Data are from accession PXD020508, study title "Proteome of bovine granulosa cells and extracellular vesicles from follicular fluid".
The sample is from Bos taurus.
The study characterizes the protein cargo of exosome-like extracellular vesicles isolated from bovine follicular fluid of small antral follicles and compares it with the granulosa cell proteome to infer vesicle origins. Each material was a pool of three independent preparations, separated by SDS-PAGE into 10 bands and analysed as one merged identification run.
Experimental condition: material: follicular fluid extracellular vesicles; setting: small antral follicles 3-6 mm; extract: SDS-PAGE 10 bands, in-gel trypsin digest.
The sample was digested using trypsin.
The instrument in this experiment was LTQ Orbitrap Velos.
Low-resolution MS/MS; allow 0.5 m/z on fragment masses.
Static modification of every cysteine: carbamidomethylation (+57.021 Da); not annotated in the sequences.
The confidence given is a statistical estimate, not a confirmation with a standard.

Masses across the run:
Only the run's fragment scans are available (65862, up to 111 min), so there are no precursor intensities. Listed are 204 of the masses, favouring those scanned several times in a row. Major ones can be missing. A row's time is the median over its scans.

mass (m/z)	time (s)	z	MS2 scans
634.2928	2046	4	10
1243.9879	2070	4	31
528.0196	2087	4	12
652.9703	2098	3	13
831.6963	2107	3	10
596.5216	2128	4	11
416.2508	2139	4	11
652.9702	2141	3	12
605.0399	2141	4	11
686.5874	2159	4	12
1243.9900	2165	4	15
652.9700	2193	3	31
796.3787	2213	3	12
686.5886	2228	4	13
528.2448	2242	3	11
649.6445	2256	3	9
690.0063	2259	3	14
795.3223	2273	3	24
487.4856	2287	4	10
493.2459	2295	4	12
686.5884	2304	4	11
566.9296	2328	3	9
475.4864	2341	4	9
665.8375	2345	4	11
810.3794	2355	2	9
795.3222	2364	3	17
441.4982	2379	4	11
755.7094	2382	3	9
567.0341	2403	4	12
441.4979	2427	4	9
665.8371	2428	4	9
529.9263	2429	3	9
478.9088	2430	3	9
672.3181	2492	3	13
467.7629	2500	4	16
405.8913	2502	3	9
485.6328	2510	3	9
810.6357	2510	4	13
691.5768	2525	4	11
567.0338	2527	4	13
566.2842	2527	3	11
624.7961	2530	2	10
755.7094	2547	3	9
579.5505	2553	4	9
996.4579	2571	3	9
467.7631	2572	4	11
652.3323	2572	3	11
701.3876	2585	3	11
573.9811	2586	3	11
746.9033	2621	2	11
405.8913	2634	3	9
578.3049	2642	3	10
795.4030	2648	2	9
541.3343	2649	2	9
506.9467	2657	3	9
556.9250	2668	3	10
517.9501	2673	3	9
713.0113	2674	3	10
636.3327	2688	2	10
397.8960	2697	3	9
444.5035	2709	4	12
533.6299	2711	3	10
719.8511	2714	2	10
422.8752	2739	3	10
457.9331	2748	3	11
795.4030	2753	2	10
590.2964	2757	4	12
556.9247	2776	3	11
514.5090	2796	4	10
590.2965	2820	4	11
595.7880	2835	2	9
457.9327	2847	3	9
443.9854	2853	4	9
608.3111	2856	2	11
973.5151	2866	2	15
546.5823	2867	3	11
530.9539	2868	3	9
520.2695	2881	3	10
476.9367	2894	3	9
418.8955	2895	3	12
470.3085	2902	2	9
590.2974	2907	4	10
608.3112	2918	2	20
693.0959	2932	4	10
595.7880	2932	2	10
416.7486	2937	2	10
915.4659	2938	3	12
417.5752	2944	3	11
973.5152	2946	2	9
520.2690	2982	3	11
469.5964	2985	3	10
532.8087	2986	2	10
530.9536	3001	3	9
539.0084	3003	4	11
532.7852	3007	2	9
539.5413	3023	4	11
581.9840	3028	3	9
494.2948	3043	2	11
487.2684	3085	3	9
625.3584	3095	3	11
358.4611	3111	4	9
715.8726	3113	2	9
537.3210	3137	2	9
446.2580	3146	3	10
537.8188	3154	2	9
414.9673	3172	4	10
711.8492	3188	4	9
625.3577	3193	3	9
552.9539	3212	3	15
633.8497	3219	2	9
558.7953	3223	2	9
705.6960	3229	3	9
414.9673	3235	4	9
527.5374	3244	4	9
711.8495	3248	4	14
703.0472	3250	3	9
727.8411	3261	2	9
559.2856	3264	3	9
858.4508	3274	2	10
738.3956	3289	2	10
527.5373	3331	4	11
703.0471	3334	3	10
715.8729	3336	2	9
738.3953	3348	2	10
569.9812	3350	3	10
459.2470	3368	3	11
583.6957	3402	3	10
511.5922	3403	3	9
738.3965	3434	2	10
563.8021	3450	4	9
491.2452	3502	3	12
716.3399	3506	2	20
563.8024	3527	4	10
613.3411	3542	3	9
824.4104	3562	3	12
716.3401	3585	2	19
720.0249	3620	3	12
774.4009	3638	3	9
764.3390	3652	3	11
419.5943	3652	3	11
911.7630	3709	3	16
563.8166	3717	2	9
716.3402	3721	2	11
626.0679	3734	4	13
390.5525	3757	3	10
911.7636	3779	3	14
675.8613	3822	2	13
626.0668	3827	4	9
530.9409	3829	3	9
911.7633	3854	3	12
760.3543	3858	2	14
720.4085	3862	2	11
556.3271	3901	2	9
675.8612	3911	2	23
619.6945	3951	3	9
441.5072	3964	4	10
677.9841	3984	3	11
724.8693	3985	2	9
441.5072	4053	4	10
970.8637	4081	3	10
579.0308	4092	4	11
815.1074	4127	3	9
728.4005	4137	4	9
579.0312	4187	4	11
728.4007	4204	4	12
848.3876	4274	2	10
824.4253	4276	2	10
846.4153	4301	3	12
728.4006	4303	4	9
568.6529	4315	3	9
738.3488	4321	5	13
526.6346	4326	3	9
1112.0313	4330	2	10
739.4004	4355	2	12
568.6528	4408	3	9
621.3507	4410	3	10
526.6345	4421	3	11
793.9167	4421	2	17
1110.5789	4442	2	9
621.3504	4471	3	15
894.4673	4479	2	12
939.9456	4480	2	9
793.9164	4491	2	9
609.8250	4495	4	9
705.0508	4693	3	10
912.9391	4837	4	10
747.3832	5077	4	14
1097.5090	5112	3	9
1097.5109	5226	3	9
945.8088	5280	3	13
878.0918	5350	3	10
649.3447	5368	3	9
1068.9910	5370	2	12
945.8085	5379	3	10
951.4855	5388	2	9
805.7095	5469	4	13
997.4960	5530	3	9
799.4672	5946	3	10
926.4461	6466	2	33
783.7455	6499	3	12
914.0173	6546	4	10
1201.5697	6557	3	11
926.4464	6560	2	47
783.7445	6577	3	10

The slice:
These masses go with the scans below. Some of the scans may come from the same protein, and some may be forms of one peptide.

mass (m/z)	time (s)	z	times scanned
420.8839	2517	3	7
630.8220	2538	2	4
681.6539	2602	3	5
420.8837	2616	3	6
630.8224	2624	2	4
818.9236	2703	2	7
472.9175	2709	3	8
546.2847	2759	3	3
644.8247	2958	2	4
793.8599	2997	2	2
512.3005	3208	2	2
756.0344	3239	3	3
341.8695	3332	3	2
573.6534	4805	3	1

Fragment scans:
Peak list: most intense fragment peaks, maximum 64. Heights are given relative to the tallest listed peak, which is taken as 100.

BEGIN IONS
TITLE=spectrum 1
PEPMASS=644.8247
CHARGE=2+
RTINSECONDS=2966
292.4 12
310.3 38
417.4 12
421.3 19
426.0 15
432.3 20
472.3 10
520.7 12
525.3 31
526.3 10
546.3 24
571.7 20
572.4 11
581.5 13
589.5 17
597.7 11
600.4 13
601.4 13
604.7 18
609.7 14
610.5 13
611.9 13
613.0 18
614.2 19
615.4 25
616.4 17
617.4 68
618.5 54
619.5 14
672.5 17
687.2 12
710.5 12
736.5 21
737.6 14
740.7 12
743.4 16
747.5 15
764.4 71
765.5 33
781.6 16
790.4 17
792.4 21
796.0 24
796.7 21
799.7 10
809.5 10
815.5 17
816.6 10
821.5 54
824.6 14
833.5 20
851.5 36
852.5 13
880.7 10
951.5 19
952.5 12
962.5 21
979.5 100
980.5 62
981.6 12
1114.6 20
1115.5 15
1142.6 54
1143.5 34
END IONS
Top candidate: RFQNAFSQYK - near certain, 99%
Source protein: Conglutinin (CGN1, P23805)
Peaks accounted for:
y2: 310.3
b3: 432.3
y4: 525.3
y4 13C: 526.3
b4: 546.3
b5: 617.4
y5: 672.5
y6: 743.4
b6: 764.4
b6 13C: 765.5
b7-18: 833.5
b7: 851.5
b7 13C: 852.5
b8-17: 962.5
b8: 979.5
b8 13C: 980.5
b9: 1142.6
b9 13C: 1143.5

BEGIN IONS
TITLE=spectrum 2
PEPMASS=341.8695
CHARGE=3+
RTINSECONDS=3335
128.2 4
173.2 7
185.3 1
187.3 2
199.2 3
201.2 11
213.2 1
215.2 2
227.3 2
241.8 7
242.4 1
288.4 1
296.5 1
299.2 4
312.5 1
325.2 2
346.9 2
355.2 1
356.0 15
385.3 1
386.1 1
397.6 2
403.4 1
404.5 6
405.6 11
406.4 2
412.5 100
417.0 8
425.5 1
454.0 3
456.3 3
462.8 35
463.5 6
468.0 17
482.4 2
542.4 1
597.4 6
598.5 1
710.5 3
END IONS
Top candidate: VTILDGHLR - near certain, 99%
Source protein: Conglutinin (CGN1, P23805)
Peaks accounted for:
a2: 173.2
b2: 201.2
y4^2: 241.8
y5^2: 299.2
y6^2: 356.0
y7^2: 412.5
y8-18^2: 454.0
y8^2: 462.8
y5: 597.4
y5 13C: 598.5
y6: 710.5

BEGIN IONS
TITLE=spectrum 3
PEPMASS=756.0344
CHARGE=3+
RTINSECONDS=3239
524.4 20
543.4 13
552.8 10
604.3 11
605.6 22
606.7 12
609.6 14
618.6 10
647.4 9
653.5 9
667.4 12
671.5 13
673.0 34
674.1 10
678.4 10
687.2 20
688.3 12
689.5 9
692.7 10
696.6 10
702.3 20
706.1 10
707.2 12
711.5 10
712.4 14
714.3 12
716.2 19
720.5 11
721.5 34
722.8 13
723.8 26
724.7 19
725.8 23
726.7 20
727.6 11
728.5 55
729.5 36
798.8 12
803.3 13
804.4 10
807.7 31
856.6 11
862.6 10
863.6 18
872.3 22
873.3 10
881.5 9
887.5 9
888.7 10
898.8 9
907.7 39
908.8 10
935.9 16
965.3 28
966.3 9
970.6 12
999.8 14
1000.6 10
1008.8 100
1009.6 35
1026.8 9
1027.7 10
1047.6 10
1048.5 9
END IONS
Top candidate: SYSDAEQLCREAKGQLASPR - near certain, 99%
Source protein: Conglutinin (CGN1, P23805) (or a close relative)
Peaks accounted for:
y5: 543.4
y6: 671.5
y18^3: 673.0
y7: 728.5
y14^2: 807.7
y8: 856.6
b15^2: 862.6
y16^2: 907.7
y18^2: 1008.8

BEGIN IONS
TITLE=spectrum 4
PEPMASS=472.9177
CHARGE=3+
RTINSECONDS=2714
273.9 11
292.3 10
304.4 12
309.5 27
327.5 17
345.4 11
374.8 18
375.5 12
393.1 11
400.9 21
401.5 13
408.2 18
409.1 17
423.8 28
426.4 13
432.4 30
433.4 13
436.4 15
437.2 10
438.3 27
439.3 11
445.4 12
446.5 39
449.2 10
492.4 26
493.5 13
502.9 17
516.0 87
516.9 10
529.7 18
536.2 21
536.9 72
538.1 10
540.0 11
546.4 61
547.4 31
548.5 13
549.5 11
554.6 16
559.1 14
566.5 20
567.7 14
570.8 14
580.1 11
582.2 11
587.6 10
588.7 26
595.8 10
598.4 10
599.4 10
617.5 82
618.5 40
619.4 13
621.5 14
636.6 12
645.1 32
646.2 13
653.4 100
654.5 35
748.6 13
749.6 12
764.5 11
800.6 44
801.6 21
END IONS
Relative to scan 1, this peptide measures about 128.10 Da heavier. Shared peaks include that scan's b3, b4, b5 and b6. Shifted by that mass: that scan's y2 to 438.3 (y3 here), y4 to 653.4 (y5 here), y5 to 800.6 (y6 here).
Top candidate: RFQNAFSQYKK - near certain, 99%
Source protein: Conglutinin (CGN1, P23805)
Peaks accounted for:
b4^2: 273.9
b2: 304.4
b5^2: 309.5
y5^2: 327.5
y6^2: 400.9
b7^2: 426.4
b3: 432.4
y7^2: 436.4
y3: 438.3
y3 13C: 439.3
b4: 546.4
y4: 566.5
b5: 617.5
b5 13C: 618.5
y5: 653.4
y5 13C: 654.5
b6: 764.5
y6: 800.6
y6 13C: 801.6

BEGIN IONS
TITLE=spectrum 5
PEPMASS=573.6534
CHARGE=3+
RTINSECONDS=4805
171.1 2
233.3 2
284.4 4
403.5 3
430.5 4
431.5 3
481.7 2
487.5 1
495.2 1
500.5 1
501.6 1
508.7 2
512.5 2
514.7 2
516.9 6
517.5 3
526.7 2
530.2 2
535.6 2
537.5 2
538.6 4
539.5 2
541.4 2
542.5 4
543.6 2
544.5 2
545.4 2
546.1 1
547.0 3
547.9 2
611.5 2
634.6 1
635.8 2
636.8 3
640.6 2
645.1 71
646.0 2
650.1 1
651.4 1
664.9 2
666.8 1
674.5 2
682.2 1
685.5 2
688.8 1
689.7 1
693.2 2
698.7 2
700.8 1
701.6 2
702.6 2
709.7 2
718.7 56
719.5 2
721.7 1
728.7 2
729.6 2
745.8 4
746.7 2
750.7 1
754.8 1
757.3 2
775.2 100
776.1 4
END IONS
Top candidate: AVLFPDGQAVGEKIFK - very likely, 90%
Source protein: Conglutinin (CGN1, P23805) (or a close relative)
Peaks accounted for:
b2: 171.1
b3: 284.4
a4: 403.5
y12^3: 430.5
y12^2: 645.1
y13^2: 718.7
y14^2: 775.2

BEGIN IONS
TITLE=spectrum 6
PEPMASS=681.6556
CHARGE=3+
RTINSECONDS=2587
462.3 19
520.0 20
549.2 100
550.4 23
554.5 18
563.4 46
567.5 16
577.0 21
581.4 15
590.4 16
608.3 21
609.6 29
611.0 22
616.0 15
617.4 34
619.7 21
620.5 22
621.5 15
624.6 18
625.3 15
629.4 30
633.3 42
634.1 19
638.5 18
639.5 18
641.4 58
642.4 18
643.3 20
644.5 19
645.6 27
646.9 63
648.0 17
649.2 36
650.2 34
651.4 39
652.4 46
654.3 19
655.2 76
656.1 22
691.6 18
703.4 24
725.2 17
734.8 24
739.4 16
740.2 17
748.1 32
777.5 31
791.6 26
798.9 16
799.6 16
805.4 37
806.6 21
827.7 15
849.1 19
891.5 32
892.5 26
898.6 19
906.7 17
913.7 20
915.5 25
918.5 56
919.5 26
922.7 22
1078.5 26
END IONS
Top candidate: AQEKNAYLSM(ox)NDISTEGR - near certain, 99%
Source protein: Conglutinin (CGN1, P23805)
Peaks accounted for:
y4: 462.3
y9^2: 520.0
y5: 549.2
y5 13C: 550.4
y10^2: 563.4
b10^2: 577.0
b12^2: 691.6
b13^2: 748.1
y7: 777.5
b14^2: 791.6
b7: 805.4
b7 13C: 806.6
y8: 891.5
b16^2: 906.7
b8: 918.5
b8 13C: 919.5
y16^2: 922.7

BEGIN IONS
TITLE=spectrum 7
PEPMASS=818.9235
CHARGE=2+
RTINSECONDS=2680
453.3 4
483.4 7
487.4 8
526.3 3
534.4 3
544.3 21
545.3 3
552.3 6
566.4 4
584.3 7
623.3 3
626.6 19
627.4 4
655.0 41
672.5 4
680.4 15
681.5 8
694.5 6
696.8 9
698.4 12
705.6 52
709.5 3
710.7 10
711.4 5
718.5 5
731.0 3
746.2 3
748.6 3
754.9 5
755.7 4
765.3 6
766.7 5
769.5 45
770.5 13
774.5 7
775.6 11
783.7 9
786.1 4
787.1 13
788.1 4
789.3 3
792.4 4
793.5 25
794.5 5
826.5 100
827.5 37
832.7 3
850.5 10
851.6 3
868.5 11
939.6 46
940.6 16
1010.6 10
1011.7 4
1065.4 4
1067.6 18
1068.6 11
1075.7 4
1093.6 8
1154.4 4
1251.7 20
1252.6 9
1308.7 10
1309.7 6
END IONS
Top candidate: AGVTGPSGAIGPQGPSGAR - near certain, 99%
Source protein: Conglutinin (CGN1, P23805)
Peaks accounted for:
b6: 483.4
y5: 487.4
y6-18: 526.3
y12^2: 534.4
y6: 544.3
y6 13C: 545.3
b7-18: 552.3
y14^2: 626.6
y15^2: 655.0
y7: 672.5
b9-18: 680.4
b9-18 13C: 681.5
b9: 698.4
y16^2: 705.6
y8: 769.5
y8 13C: 770.5
y18^2: 783.7
b10-18: 793.5
b10-18 13C: 794.5
y9: 826.5
y9 13C: 827.5
b11-18: 850.5
b11-18 13C: 851.6
b11: 868.5
y10: 939.6
y10 13C: 940.6
y11: 1010.6
y11 13C: 1011.7
y12: 1067.6
y12 13C: 1068.6
b13-18: 1075.7
b13: 1093.6
y14: 1251.7
y14 13C: 1252.6
y15: 1308.7
y15 13C: 1309.7

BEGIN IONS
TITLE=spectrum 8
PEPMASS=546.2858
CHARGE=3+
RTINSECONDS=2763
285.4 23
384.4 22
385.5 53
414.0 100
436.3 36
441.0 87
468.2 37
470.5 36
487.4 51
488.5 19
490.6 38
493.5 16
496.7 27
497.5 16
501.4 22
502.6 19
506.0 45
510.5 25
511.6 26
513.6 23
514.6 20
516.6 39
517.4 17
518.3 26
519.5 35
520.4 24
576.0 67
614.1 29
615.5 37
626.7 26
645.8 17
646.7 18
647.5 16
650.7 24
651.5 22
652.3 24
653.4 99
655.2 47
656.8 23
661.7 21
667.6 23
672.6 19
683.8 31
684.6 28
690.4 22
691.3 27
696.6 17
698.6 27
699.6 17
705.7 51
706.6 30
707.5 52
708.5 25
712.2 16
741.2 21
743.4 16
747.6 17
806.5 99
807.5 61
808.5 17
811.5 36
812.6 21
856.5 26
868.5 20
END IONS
Same neutral mass as scan 7, at another charge. The peaks in common include scan 7's b11, y5, y7, y14^2, y15^2 and y16^2.
Top candidate: AGVTGPSGAIGPQGPSGAR - near certain, 99%
Source protein: Conglutinin (CGN1, P23805)
Peaks accounted for:
y8^2: 385.5
y9^2: 414.0
y10^2: 470.5
y5: 487.4
y5 13C: 488.5
y11^2: 506.0
b14^2: 576.0
b15-18^2: 615.5
y14^2: 626.7
y15^2: 655.2
y7: 672.6
b17^2 or y16-18^2: 696.6
y16^2: 705.7
b10: 811.5
b10 13C: 812.6
b11: 868.5

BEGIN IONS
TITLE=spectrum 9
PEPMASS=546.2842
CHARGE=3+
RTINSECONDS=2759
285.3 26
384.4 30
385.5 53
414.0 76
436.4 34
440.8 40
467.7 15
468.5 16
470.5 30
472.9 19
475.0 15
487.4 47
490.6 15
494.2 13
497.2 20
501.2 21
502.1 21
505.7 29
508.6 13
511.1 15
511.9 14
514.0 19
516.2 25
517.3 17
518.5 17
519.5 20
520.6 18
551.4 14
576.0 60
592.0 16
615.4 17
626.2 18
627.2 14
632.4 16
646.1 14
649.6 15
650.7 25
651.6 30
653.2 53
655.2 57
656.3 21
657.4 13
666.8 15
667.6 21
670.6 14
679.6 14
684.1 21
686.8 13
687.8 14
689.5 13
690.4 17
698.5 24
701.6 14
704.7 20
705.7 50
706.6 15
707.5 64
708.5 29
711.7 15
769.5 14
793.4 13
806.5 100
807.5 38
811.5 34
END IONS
Same neutral mass as scan 7, in a different charge state. Shared peaks include that scan's b9, y5, y8, y15^2 and y16^2.
Top candidate: AGVTGPSGAIGPQGPSGAR - very likely, 90%
Source protein: Conglutinin (CGN1, P23805)
Peaks accounted for:
y8^2: 385.5
y9^2: 414.0
y10^2: 470.5
y5: 487.4
b14^2: 576.0
y15^2: 655.2
b9: 698.5
y16^2: 705.7
y8: 769.5
b10: 811.5

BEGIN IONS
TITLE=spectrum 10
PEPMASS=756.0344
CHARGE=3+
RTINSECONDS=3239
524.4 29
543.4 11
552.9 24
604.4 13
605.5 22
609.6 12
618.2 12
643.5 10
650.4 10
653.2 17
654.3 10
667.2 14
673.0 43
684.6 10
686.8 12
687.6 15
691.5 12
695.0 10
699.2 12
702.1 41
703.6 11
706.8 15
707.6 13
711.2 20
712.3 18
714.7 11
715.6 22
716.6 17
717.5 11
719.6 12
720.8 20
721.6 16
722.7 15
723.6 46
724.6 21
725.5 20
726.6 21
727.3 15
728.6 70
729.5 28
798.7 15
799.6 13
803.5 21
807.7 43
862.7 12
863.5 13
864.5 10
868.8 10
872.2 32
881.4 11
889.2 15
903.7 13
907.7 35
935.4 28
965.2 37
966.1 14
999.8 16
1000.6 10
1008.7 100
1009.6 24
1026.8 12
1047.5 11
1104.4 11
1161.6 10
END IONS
The same precursor as scan 3 and at about the same time. Recurring here: scan 3's b15^2, y5, y7, y14^2, y16^2, y18^2 and y18^3.
Top candidate: SYSDAEQLCREAKGQLASPR - near certain, 99%
Source protein: Conglutinin (CGN1, P23805) (or a close relative)
Peaks accounted for:
b5: 524.4
y5: 543.4
b6: 653.2
y18^3: 673.0
y7: 728.6
y7 13C: 729.5
b14^2 or y14-18^2: 798.7
y14^2: 807.7
b15^2: 862.7
y15^2: 872.2
y16^2: 907.7
y17^2: 965.2
y18^2: 1008.7

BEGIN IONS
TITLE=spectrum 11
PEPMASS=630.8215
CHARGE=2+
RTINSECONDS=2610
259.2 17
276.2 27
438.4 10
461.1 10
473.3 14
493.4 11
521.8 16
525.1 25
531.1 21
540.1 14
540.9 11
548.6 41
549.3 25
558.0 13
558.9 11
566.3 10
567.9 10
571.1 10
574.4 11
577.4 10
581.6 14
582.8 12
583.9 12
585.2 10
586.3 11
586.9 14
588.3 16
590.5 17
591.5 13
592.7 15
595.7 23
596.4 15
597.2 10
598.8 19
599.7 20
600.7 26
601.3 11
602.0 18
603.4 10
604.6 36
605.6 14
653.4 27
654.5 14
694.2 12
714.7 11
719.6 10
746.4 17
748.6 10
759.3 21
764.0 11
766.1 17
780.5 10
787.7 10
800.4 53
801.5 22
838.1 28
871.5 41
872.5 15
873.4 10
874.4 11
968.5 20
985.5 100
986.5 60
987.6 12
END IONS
Against scan 4, this peptide measures about 156.10 Da lighter. Shared peaks include scan 4's y3, y4, y5 and y6. Shifted by that mass: scan 4's b3 to 276.2 (b2 here), b5 to 461.1 (b4 here).
Top candidate: FQNAFSQYKK - near certain, 99%
Source protein: Conglutinin (CGN1, P23805)
Peaks accounted for:
b2-17: 259.2
b2: 276.2
y3: 438.4
b4: 461.1
y8^2: 493.4
y4: 566.3
y5: 653.4
y5 13C: 654.5
y6: 800.4
y6 13C: 801.5
y7: 871.5
y7 13C: 872.5
b8-18 or y8-17: 968.5
y8: 985.5

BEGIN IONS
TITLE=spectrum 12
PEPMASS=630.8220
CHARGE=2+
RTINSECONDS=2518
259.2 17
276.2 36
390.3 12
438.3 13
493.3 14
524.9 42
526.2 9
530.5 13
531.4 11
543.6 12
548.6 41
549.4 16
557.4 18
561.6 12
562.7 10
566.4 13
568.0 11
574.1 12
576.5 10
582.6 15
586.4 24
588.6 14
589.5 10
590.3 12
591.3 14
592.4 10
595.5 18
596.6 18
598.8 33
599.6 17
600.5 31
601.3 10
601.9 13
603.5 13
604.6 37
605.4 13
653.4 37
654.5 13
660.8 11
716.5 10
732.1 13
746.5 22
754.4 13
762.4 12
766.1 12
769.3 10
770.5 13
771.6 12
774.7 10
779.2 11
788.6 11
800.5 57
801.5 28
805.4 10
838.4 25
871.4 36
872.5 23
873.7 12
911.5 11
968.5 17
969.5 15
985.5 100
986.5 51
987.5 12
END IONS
The same precursor as scan 11, but 2 min earlier. Shared peaks include that scan's b2, y3, y4, y5, y6, y7, y8 and y8^2.
Top candidate: FQNAFSQYKK - near certain, 99%
Source protein: Conglutinin (CGN1, P23805)
Peaks accounted for:
b2-17: 259.2
b2: 276.2
b3: 390.3
y3: 438.3
y8^2: 493.3
y9^2: 557.4
y4: 566.4
b5-18: 590.3
b5-17: 591.3
y5: 653.4
y5 13C: 654.5
y6: 800.5
y6 13C: 801.5
b7-18: 805.4
y7: 871.4
y7 13C: 872.5
b8-18: 968.5
y8: 985.5

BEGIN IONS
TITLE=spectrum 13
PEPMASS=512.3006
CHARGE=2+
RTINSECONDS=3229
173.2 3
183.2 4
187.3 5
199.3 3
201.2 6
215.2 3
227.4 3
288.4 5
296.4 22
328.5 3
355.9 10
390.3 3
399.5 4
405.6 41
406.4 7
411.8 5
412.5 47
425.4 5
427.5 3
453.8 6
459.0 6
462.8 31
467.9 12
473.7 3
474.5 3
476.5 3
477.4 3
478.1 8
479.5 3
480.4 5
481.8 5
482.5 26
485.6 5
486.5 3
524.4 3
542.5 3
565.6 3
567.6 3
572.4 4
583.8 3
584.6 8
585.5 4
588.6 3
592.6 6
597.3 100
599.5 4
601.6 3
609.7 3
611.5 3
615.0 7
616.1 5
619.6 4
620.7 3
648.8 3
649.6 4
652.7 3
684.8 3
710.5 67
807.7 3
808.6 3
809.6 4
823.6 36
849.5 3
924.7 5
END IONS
Same neutral mass as scan 2, at another charge, but 2 min earlier. The peaks in common include that scan's b2, y5, y6, y6^2, y7^2 and y8^2.
Top candidate: VTILDGHLR - near certain, 99%
Source protein: Conglutinin (CGN1, P23805)
Peaks accounted for:
a2: 173.2
b2-18: 183.2
b2: 201.2
y2: 288.4
b3-18: 296.4
y6^2: 355.9
y7^2: 412.5
y3: 425.4
b4: 427.5
y8^2: 462.8
y4: 482.5
b5-18: 524.4
b5: 542.5
y5: 597.3
b6: 599.5
y6: 710.5
y7: 823.6
b8: 849.5
y8: 924.7

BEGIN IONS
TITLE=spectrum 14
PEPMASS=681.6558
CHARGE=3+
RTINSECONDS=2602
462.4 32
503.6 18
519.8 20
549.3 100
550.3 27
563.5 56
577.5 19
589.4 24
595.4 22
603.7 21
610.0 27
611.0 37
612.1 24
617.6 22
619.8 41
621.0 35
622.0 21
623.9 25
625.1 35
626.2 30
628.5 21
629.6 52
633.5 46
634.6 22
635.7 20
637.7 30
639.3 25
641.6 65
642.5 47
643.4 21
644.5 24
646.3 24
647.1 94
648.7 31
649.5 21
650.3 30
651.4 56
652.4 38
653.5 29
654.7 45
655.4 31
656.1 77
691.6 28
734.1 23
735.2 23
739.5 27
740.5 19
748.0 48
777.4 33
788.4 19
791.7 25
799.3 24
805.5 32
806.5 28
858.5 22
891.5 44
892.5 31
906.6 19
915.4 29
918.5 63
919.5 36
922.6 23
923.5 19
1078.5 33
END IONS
Same precursor as scan 6 and at about the same time. Shared peaks include that scan's b16^2, y4, y5, y7, y8, y9^2, y10^2 and y16^2.
Top candidate: AQEKNAYLSM(ox)NDISTEGR - near certain, 99%
Source protein: Conglutinin (CGN1, P23805)
Peaks accounted for:
y4: 462.4
b9^2: 503.6
y9^2: 519.8
y5: 549.3
y5 13C: 550.3
y10^2: 563.5
y11^2: 619.8
b12^2: 691.6
b13^2: 748.0
y7: 777.4
b7-17: 788.4
b14^2: 791.7
b7: 805.5
y8: 891.5
y8 13C: 892.5
b16^2: 906.6
b8: 918.5
b8 13C: 919.5
y16^2: 922.6

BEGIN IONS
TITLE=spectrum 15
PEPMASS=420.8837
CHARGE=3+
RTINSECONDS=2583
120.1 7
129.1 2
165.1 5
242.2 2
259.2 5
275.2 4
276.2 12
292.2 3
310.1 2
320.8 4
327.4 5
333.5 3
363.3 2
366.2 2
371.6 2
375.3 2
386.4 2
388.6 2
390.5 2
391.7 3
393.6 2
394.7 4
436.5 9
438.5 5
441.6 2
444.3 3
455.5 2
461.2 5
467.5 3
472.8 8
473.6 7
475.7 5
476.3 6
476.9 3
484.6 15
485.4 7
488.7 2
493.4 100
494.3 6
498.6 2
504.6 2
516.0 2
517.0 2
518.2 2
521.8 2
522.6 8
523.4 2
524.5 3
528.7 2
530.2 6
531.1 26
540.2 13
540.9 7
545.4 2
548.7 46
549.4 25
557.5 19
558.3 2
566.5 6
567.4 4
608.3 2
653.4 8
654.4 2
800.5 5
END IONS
Same neutral mass as scan 12, at another charge. The peaks in common include scan 12's b2, y3, y4, y5, y6, y8^2 and y9^2.
Top candidate: FQNAFSQYKK - near certain, 99%
Source protein: Conglutinin (CGN1, P23805)
Peaks accounted for:
b2-17: 259.2
b2: 276.2
y5^2: 327.4
y7^2: 436.5
y3: 438.5
b4-17: 444.3
b4: 461.2
y8^2: 493.4
y9^2: 557.5
y4: 566.5
b5: 608.3
y5: 653.4
y5 13C: 654.4
y6: 800.5

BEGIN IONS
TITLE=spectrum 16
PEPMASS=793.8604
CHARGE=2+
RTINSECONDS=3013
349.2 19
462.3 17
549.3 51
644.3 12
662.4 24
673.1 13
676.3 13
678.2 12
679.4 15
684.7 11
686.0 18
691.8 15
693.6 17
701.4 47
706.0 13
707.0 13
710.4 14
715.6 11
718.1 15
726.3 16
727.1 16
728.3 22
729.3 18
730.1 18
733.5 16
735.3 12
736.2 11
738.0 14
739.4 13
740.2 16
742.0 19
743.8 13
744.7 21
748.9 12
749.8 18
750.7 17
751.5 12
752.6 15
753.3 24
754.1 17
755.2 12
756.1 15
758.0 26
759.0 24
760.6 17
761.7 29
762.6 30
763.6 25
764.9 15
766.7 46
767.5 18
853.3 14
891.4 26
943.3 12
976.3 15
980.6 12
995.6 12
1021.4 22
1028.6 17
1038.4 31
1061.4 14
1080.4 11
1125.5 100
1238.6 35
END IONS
Top candidate: NAYLSM(ox)NDISTEGR - near certain, 99%
Source protein: Conglutinin (CGN1, P23805)
Peaks accounted for:
b3: 349.2
y4 or b4: 462.3
y5 or b5: 549.3
y6: 662.4
b6-18: 678.2
b6-17: 679.4
y12^2: 701.4
y8: 891.4
b9-17 or y9-17: 1021.4
y9: 1038.4
y10: 1125.5
y11: 1238.6

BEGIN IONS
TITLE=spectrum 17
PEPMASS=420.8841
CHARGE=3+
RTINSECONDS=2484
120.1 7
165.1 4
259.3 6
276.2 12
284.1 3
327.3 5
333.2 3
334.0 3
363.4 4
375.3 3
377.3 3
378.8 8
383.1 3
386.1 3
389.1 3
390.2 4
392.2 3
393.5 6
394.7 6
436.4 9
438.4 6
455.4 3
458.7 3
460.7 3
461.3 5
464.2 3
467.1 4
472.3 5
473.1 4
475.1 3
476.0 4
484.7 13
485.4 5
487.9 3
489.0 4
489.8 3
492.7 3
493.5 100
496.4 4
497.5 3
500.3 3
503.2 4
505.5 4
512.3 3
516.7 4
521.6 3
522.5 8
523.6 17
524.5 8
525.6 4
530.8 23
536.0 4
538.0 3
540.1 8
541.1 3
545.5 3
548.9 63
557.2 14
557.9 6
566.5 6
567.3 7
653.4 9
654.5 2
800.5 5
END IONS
Same neutral mass as scan 12, in a different charge state. Shared peaks include scan 12's b2, b3, y3, y4, y5, y6, y8^2 and y9^2.
Top candidate: FQNAFSQYKK - near certain, 99%
Source protein: Conglutinin (CGN1, P23805)
Peaks accounted for:
b2: 276.2
b3: 390.2
y7^2: 436.4
y3: 438.4
b4: 461.3
y8^2: 493.5
y9^2: 557.2
y4: 566.5
y5: 653.4
y5 13C: 654.5
y6: 800.5

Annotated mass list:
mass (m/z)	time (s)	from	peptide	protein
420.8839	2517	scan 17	FQNAFSQYKK	CGN1
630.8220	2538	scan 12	FQNAFSQYKK	CGN1
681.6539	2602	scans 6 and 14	AQEKNAYLSM(ox)NDISTEGR	CGN1
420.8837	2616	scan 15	FQNAFSQYKK	CGN1
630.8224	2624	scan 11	FQNAFSQYKK	CGN1
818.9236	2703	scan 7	AGVTGPSGAIGPQGPSGAR	CGN1
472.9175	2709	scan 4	RFQNAFSQYKK	CGN1
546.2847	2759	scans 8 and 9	AGVTGPSGAIGPQGPSGAR	CGN1
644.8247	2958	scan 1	RFQNAFSQYK	CGN1
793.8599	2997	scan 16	NAYLSM(ox)NDISTEGR	CGN1
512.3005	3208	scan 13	VTILDGHLR	CGN1
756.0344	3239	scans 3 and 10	SYSDAEQLCREAKGQLASPR	CGN1 (or a close relative)
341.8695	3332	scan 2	VTILDGHLR	CGN1
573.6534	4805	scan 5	AVLFPDGQAVGEKIFK	CGN1 (or a close relative)

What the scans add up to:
- Scans 1, 2, 3, 4, 5, 6, 7, 8, 9, 10, 11, 12, 13, 14, 15, 16 and 17: 9 peptides of Conglutinin (CGN1, P23805). These scans cover residues 174-192, 225-260, 267-286 and 300-317 of its 371 residues. 2 of the peptides could also come from a close relative.